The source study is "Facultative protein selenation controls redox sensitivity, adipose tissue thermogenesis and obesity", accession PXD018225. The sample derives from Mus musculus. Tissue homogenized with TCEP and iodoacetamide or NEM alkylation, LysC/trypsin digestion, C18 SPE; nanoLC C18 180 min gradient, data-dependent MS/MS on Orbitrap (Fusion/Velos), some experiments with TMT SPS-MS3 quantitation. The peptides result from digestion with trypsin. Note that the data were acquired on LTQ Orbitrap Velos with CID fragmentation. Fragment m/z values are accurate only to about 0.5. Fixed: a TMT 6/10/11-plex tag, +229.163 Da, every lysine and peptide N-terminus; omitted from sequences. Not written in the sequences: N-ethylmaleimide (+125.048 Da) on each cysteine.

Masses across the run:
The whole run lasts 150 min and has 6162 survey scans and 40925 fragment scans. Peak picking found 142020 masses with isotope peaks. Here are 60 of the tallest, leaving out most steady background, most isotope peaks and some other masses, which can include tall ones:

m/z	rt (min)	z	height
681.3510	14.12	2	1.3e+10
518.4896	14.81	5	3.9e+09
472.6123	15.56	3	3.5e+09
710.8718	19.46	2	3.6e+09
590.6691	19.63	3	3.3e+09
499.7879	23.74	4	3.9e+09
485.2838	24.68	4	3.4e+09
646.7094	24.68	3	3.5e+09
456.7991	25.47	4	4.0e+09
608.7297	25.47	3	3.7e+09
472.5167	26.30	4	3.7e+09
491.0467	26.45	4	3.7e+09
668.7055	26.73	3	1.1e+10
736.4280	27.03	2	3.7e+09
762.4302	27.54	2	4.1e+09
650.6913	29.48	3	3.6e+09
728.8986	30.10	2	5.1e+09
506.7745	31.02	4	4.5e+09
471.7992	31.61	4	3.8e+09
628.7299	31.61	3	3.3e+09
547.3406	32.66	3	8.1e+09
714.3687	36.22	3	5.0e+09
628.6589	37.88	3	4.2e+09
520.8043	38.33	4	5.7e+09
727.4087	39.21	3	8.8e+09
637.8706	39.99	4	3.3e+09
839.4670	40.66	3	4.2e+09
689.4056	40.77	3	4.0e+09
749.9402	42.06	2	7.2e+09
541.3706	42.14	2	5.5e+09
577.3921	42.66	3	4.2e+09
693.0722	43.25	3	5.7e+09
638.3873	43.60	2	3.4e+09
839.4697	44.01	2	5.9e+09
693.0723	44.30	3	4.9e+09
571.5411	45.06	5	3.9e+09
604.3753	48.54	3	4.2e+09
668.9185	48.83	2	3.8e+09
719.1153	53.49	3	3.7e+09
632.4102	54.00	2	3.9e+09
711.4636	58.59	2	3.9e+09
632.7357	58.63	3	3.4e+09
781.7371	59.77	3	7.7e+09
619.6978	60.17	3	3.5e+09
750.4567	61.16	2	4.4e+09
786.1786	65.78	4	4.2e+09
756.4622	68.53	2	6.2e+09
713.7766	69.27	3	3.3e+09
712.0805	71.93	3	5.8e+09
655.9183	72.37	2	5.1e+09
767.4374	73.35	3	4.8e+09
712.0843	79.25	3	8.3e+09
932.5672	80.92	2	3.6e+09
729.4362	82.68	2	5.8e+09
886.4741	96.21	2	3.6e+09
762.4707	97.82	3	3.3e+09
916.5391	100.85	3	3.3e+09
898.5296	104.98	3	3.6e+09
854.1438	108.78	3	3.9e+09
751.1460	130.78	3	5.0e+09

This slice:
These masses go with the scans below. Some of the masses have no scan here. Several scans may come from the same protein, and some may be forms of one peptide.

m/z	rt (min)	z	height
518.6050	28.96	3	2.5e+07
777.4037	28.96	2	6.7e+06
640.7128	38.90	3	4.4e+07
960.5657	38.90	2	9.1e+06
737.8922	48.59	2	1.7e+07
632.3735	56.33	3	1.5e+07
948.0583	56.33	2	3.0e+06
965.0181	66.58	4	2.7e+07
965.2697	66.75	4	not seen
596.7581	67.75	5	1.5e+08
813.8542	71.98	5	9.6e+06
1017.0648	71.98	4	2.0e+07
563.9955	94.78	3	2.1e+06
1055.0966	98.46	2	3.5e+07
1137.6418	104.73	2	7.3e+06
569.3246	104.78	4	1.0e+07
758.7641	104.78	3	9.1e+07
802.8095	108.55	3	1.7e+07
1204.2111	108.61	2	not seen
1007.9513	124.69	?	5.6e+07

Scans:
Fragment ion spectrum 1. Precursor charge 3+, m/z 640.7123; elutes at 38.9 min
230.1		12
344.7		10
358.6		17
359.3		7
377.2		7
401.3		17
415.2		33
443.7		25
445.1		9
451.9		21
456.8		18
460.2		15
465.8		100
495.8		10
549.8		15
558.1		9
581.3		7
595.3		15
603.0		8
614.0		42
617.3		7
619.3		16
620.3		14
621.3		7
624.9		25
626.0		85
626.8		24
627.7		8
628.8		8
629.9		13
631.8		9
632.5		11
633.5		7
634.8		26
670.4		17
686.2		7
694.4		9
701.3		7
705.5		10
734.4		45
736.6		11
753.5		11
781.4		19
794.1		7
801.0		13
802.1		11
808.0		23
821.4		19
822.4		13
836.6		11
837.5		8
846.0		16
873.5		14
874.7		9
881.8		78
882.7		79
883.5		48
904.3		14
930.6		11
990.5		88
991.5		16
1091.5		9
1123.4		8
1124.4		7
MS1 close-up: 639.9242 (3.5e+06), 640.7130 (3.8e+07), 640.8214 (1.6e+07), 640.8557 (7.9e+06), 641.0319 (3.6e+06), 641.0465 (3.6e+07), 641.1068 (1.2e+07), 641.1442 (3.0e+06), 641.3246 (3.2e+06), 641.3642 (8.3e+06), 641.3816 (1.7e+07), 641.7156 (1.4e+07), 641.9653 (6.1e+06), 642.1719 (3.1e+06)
Fragment ions: [(581.3, "y4"), (694.4, "y5 +L"), (990.5, "y8 +PAQ"), (495.8, "y8^2"), (1091.5, "y9 +T"), (603.0, "y10^2 +L"), (781.4, "y11^2 +K"), (359.3, "b1 +E"), (358.6, "b2^2 +K"), (415.2, "b3^2 +L"), (930.6, "b4 +T"), (465.8, "b4^2"), (549.8, "b6^2 +PA"), (614.0, "b7^2 +Q"), (670.4, "b8^2 +L"), (734.4, "b9^2 +Q"), (808.0, "b10^2 +F"), (873.5, "b11^2 +M"), (634.8, "precursor-18^3"), (991.5, "y8+i")]
Assignment: EKLTPAQLQFMR
Confidence: 99%

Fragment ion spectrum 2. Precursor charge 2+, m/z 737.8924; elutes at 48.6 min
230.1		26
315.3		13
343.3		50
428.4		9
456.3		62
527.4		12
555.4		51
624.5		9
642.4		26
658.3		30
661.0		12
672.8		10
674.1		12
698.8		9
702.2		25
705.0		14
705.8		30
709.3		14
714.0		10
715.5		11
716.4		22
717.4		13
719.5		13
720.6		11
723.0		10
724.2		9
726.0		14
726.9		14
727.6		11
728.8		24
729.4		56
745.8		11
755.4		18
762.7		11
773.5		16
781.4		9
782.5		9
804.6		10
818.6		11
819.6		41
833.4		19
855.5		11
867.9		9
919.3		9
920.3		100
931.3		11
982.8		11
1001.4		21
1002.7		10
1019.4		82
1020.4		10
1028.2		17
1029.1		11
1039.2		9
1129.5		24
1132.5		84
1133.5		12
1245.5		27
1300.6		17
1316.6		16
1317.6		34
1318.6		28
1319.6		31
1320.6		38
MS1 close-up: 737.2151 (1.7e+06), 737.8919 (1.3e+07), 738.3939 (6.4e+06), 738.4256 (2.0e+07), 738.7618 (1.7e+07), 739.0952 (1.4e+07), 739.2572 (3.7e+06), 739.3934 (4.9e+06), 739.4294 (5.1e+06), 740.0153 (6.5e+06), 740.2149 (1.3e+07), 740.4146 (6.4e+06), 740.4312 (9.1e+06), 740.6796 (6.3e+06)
Fragment ions: [(702.2, "y5"), (833.4, "y6 +M"), (920.3, "y7 +S"), (1019.4, "y8 +V"), (1132.5, "y9 +L"), (343.3, "b1 +L"), (456.3, "b2 +L"), (555.4, "b3 +V"), (642.4, "b4 +S"), (773.5, "b5 +M"), (1129.5, "b7 +CQ"), (1300.6, "b9 +GN"), (624.5, "b4-18"), (755.4, "b5-18"), (315.3, "a1"), (428.4, "a2"), (527.4, "a3"), (1001.4, "y8-18 or b6"), (728.8, "precursor-18^2"), (1020.4, "y8+i"), (1133.5, "y9+i")]
Assignment: LLVSMCQGNR
Confidence: 99%

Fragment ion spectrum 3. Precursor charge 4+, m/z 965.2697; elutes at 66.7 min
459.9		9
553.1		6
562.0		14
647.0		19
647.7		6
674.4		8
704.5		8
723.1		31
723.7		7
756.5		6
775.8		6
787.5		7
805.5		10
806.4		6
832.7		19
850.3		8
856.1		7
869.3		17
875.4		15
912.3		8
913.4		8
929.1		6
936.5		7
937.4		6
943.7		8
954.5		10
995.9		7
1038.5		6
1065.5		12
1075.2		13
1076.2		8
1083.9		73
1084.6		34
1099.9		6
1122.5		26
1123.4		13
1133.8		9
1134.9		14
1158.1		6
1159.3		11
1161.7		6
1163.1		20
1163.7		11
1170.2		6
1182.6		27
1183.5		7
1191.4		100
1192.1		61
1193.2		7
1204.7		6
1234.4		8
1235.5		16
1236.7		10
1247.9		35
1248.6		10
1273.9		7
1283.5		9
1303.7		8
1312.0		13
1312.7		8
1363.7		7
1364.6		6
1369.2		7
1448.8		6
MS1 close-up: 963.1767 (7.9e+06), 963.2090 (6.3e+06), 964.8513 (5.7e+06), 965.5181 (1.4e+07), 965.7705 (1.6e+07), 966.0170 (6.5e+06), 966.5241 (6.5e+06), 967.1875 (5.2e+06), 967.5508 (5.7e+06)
Fragment ions: [(1161.7, "y8"), (1083.9, "y18^2"), (723.1, "y18^3"), (1163.1, "y20^2 +GT"), (1191.4, "y21^2 +G"), (1247.9, "y22^2 +I"), (1283.5, "y23^2 +A"), (1312.0, "y24^2 +G"), (704.5, "b5"), (805.5, "b6 +T"), (936.5, "b7 +M"), (1065.5, "b8 +E"), (1122.5, "b9 +G"), (1235.5, "b10 +I"), (647.0, "b11^2 +G"), (1363.7, "b12 +A"), (562.0, "b9^2 or b3"), (806.4, "b6+i"), (1123.4, "b9+i"), (1236.7, "b10+i"), (1364.6, "b12+i")]
Assignment: FGQAATMEGIGAIGGTPPAFNRPAPGAEFAPNKR isolated at M+1
Confidence: 90%

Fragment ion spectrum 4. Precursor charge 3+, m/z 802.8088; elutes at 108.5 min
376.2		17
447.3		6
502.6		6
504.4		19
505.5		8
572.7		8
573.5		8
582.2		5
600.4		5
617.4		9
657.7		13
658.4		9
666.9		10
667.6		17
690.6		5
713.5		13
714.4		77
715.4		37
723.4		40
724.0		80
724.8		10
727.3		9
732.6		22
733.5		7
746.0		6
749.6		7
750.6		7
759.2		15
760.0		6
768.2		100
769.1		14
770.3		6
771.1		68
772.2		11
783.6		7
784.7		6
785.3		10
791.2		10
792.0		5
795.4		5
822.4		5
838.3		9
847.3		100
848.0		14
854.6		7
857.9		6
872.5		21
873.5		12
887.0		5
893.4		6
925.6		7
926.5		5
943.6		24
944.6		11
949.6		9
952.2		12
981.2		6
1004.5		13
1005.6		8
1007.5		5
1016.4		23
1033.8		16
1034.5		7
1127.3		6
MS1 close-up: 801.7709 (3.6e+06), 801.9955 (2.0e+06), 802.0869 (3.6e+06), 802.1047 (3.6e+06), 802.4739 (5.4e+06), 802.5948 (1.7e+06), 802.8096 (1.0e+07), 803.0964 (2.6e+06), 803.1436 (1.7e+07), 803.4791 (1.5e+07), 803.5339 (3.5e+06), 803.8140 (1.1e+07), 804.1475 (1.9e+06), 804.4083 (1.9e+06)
Fragment ions: [(376.2, "y1 +K"), (447.3, "y2 +A"), (504.4, "y3 +G"), (617.4, "y4 +I"), (714.4, "y5 +P"), (872.5, "y7 +AS"), (943.6, "y8 +A"), (658.4, "y12^2"), (713.5, "b5"), (1004.5, "b8 +SGF"), (732.6, "b13^2"), (768.2, "b14^2 +A"), (952.2, "b18^2"), (783.6, "y6-18"), (854.6, "y7-18"), (925.6, "y8-18"), (666.9, "b12-18^2"), (723.4, "b13-18^2"), (847.3, "b16^2 or y16^2"), (505.5, "y3+i"), (715.4, "y5+i"), (873.5, "y7+i"), (944.6, "y8+i"), (1005.6, "b8+i")]
Assignment: VGTILSGFSASTLAASPIGAK
Confidence: 99%

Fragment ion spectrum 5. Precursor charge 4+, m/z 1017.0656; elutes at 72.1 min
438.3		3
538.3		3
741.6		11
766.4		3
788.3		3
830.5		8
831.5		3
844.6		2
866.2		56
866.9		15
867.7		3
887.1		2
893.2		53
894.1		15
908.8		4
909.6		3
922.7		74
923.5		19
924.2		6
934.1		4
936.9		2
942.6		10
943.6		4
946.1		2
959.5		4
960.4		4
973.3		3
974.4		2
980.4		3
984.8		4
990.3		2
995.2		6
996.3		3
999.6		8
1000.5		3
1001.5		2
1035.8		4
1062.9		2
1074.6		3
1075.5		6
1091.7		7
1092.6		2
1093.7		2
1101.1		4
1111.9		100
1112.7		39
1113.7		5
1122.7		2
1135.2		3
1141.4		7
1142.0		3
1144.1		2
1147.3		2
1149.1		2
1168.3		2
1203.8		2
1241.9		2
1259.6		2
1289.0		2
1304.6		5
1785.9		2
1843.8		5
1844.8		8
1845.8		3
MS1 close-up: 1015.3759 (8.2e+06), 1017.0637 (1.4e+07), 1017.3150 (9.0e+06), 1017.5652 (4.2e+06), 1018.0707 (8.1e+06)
Fragment ions: [(538.3, "y5^2"), (893.2, "y12^2"), (942.6, "y13^2 +V"), (1111.9, "y16^2 +PQL"), (741.6, "y16^3"), (830.5, "b9^2"), (866.2, "b10^2 +A"), (1843.8, "b11 +I"), (922.7, "b11^2"), (1091.7, "b14^2 +PQL"), (1141.4, "b15^2 +V")]
Assignment: QKVTEECEEAIPQLVPIGETPDKENVK
Confidence: 90%

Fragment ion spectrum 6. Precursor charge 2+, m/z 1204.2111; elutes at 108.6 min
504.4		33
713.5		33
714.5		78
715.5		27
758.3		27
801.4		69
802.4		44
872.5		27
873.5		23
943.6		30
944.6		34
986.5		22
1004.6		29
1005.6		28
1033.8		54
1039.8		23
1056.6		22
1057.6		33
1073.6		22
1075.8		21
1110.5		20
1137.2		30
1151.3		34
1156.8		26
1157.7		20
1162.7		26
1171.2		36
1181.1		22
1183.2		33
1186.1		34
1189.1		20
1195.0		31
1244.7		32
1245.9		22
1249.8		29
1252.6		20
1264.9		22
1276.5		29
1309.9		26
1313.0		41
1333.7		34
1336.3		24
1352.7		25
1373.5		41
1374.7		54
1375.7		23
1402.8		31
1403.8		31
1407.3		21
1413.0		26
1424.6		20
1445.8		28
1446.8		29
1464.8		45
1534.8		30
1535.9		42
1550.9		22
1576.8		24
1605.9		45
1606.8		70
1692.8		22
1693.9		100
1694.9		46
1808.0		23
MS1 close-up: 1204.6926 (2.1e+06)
Fragment ions: [(504.4, "y3 +GAK"), (714.5, "y5 +PI"), (801.4, "y6 +S"), (872.5, "y7 +A"), (943.6, "y8 +A"), (1056.6, "y9 +L"), (1157.7, "y10 +T"), (1244.7, "y11 +S"), (1402.8, "y13 +SA"), (1606.8, "y15 +GF"), (1693.9, "y16 +S"), (1039.8, "y20^2"), (713.5, "b5"), (1004.6, "b8 +SGF"), (1162.7, "b10 +SA"), (1249.8, "b11 +S"), (1534.8, "b14 +TLA"), (1605.9, "b15 +A"), (1692.8, "b16 +S"), (986.5, "b8-18"), (1073.6, "b9-18"), (1445.8, "b13-18"), (1195.0, "precursor-18^2"), (715.5, "y5+i"), (802.4, "y6+i"), (1245.9, "y11+i"), (1403.8, "y13+i"), (1694.9, "y16+i")]
Assignment: VGTILSGFSASTLAASPIGAK isolated at M+1
Confidence: 99%

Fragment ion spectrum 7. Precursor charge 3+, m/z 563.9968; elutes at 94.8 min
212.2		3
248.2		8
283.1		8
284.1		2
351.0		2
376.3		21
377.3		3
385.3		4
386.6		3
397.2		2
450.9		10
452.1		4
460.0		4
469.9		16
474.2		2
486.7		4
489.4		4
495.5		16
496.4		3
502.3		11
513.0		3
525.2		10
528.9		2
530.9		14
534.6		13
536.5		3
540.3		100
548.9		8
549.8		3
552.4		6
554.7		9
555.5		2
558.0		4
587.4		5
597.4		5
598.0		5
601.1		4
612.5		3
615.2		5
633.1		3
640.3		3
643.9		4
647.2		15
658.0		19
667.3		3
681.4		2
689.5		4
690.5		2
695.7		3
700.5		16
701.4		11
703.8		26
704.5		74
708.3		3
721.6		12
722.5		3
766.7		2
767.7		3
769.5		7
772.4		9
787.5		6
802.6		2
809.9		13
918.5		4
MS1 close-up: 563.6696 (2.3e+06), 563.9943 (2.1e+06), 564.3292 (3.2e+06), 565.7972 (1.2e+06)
Fragment ions: [(376.3, "y1 +K"), (489.4, "y2 +L"), (701.4, "y4 +N(-17.03)D"), (772.4, "y5 +A"), (552.4, "y8^2 +ISM"), (700.5, "b4"), (787.5, "b5 +S"), (918.5, "b6 +M"), (495.5, "b7^2 +A"), (658.0, "b10^2 +N(-17.03)DL"), (769.5, "b5-18"), (450.9, "b6-18^2"), (377.3, "y1+i")]
Assignment: LMLISMAN(-17.03)DLK
Confidence: 70%
Other candidates: none of these (30%)

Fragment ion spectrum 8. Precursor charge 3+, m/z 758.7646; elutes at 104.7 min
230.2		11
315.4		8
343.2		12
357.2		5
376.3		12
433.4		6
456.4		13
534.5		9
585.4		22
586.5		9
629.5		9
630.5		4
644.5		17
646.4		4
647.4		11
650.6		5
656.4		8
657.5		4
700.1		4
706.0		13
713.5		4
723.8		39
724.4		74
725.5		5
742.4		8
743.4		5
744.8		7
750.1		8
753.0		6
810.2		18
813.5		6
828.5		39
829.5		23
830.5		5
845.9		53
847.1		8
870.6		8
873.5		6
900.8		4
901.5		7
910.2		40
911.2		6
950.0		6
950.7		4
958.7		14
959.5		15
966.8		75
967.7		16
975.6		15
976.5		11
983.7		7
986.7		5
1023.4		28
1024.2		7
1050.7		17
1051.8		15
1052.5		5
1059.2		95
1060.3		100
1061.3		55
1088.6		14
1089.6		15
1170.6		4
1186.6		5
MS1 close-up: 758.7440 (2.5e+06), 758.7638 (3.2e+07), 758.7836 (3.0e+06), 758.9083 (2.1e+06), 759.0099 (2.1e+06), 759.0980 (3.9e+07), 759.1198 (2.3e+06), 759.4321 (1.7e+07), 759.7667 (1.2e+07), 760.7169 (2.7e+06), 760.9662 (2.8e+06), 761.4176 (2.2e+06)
Fragment ions: [(376.3, "y1 +K"), (646.4, "y3 +NR"), (958.7, "y6 +QAL"), (1186.6, "y7 +C"), (723.8, "y9^2 +FI"), (810.2, "y11^2 +GD"), (845.9, "y12^2 +A"), (910.2, "y13^2 +E"), (966.8, "y14^2 +L"), (343.2, "b1 +L"), (456.4, "b2 +L"), (585.4, "b3 +E"), (656.4, "b4 +A"), (713.5, "b5 +G"), (828.5, "b6 +D"), (975.6, "b7 +F"), (1088.6, "b8 +I"), (950.0, "b14^2"), (629.5, "y3-17"), (742.4, "y4-17"), (813.5, "y5-17"), (315.4, "a1"), (753.0, "precursor-18^3"), (586.5, "b3+i"), (630.5, "y3-17+i"), (657.5, "b4+i"), (743.4, "y4-17+i"), (829.5, "b6+i"), (976.5, "b7+i")]
Assignment: LLEAGDFICQALNRK
Confidence: 99%

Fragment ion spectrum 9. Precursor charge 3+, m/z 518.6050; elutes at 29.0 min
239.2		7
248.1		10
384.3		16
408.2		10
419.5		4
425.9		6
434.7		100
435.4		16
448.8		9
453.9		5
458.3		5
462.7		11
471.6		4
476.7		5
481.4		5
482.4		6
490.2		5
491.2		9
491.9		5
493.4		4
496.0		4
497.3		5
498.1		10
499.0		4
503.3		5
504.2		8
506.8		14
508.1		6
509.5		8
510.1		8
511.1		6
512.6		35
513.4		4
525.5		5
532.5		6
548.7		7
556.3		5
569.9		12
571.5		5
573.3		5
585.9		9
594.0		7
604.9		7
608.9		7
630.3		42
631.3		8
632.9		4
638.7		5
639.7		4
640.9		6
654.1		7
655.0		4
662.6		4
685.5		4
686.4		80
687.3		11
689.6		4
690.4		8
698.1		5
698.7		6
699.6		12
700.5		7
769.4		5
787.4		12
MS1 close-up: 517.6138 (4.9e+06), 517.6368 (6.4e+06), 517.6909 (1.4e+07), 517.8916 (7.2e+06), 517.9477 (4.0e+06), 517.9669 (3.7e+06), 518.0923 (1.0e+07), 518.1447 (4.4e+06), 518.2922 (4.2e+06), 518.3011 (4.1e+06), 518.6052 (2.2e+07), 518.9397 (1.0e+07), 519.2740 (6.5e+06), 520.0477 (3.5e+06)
Fragment ions: [(573.3, "y4"), (630.3, "y5 +G"), (384.3, "y6^2 +H"), (434.7, "y7^2 +T"), (458.3, "b2 +VE"), (571.5, "b3 +L"), (686.4, "b4 +D"), (787.4, "b5 +T"), (462.7, "b6^2 +H"), (491.2, "b7^2 +G"), (512.6, "precursor-18^3"), (631.3, "y5+i"), (687.3, "b4+i")]
Assignment: VELDTHGCGLR
Confidence: 99%

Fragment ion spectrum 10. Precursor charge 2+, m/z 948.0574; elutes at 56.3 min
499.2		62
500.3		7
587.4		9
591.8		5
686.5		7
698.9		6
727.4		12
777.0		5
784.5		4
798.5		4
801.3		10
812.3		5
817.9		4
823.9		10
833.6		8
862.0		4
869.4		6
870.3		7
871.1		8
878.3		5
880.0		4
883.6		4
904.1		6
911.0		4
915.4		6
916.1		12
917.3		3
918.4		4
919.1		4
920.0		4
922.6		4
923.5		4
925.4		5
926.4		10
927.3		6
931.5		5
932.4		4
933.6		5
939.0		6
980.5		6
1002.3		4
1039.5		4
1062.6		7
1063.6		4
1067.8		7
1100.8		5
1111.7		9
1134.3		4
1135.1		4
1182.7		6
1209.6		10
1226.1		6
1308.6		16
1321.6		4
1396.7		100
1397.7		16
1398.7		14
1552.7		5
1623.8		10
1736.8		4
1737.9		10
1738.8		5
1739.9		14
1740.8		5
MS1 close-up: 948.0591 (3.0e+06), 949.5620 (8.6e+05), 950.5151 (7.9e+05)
Fragment ions: [(499.2, "y5"), (784.5, "y8 +AVD"), (915.4, "y9 +M"), (1062.6, "y10 +F"), (1209.6, "y11 +F"), (1308.6, "y12 +V"), (587.4, "b1 +K"), (686.5, "b2 +V"), (833.6, "b3 +F"), (980.5, "b4 +F"), (1111.7, "b5 +M"), (1182.7, "b6 +A"), (1396.7, "b8 +VD"), (727.4, "b9^2 +G"), (1552.7, "b10 +V"), (1623.8, "b11 +A"), (939.0, "precursor-18^2"), (500.3, "y5+i"), (1063.6, "y10+i"), (1397.7, "b8+i")]
Assignment: KVFFMAVDGVAPR
Confidence: 99%

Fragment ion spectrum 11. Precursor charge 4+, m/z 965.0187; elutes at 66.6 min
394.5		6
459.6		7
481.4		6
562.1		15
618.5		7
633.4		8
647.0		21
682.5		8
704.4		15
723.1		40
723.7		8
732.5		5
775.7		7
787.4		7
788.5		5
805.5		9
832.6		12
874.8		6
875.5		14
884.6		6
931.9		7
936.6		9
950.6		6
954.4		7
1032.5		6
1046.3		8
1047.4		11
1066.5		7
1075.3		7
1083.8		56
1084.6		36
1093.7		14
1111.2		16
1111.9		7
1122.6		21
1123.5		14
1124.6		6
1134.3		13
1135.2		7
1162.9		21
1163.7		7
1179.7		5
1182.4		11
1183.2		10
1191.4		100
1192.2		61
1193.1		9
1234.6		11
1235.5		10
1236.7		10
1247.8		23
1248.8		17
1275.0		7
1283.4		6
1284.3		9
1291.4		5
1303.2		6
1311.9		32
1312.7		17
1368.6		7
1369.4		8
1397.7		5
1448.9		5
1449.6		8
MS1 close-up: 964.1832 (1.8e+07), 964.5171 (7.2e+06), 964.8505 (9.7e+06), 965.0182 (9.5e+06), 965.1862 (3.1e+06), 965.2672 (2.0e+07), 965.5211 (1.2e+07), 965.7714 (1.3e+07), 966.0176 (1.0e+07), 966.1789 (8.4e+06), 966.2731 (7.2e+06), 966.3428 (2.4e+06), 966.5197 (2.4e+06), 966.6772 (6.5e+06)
Fragment ions: [(481.4, "y6^2"), (1083.8, "y18^2"), (723.1, "y18^3"), (1134.3, "y19^2 +T"), (1162.9, "y20^2 +G"), (1191.4, "y21^2 +G"), (1247.8, "y22^2 +I"), (1283.4, "y23^2 +A"), (1311.9, "y24^2 +G"), (633.4, "b4"), (704.4, "b5 +A"), (805.5, "b6 +T"), (936.6, "b7 +M"), (1122.6, "b9 +EG"), (647.0, "b11^2 +IG"), (1182.4, "y21-18^2"), (787.4, "b6-18"), (1047.4, "b8-18"), (562.1, "b3 or b9^2"), (1123.5, "b9+i")]
Assignment: FGQAATMEGIGAIGGTPPAFNRPAPGAEFAPNKR
Confidence: 90%

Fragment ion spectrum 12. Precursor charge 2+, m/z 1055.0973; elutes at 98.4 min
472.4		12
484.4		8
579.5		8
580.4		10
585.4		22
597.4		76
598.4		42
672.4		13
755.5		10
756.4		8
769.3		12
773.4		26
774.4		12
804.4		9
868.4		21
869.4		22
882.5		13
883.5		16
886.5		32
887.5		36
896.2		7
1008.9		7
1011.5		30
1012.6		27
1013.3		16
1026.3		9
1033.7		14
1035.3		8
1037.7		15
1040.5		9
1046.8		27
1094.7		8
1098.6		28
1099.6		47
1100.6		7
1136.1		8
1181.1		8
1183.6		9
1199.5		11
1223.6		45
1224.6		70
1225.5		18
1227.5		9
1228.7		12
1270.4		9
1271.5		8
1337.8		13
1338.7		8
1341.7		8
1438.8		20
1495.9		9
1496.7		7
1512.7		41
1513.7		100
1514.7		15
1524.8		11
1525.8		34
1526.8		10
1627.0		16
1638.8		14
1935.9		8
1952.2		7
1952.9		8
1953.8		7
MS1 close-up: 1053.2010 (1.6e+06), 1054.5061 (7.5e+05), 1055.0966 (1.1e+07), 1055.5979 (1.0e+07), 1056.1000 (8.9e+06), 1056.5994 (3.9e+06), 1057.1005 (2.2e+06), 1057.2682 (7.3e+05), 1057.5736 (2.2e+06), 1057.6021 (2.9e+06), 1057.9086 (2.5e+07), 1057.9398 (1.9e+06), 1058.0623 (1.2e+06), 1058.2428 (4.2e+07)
Fragment ions: [(484.4, "y4"), (597.4, "y5 +L"), (882.5, "y8 +LGD"), (1011.5, "y9 +E"), (1223.6, "y11 +PD"), (1524.8, "y14 +STL"), (883.5, "y16^2 +QL"), (472.4, "b2 +NQ"), (585.4, "b3 +L"), (672.4, "b4 +S"), (773.4, "b5 +T"), (886.5, "b6 +L"), (1098.6, "b8 +PD"), (1227.5, "b9 +E"), (1512.7, "b12 +LGD"), (579.5, "y5-18"), (580.4, "y5-17"), (755.5, "b5-18"), (868.4, "b6-18"), (869.4, "b6-17"), (774.4, "b5+i")]
Assignment: NQLSTLPDELGDLPLVR
Confidence: 99%

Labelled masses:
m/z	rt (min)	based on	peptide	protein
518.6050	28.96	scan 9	VELDTHGCGLR	Vps11
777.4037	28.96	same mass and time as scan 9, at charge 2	VELDTHGCGLR	Vps11
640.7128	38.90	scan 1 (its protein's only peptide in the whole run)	EKLTPAQLQFMR	Coa3 (rests on one peptide)
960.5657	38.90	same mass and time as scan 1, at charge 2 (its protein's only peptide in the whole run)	EKLTPAQLQFMR	Coa3 (rests on one peptide)
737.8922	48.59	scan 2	LLVSMCQGNR	Anxa7
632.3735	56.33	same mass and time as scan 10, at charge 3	KVFFMAVDGVAPR	Xrn1
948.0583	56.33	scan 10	KVFFMAVDGVAPR	Xrn1
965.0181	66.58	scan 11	FGQAATMEGIGAIGGTPPAFNRPAPGAEFAPNKR	Nono
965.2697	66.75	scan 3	FGQAATMEGIGAIGGTPPAFNRPAPGAEFAPNKR isolated at M+1	Nono
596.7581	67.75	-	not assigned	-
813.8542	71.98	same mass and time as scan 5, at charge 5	QKVTEECEEAIPQLVPIGETPDKENVK	Rsl1d1
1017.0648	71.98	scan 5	QKVTEECEEAIPQLVPIGETPDKENVK	Rsl1d1
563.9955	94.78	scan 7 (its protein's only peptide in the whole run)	LMLISMAN(-17.03)DLK (uncertain)	Dhrs7, if the peptide is right (rests on one peptide)
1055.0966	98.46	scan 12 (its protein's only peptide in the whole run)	NQLSTLPDELGDLPLVR	Lrch4 (rests on one peptide)
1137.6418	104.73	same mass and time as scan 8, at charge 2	LLEAGDFICQALNRK	Hmgcl
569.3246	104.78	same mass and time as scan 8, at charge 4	LLEAGDFICQALNRK	Hmgcl
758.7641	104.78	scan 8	LLEAGDFICQALNRK	Hmgcl
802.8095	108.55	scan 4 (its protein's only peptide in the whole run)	VGTILSGFSASTLAASPIGAK	Ifi27 (rests on one peptide)
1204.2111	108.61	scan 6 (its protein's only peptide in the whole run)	VGTILSGFSASTLAASPIGAK isolated at M+1	Ifi27 (rests on one peptide)
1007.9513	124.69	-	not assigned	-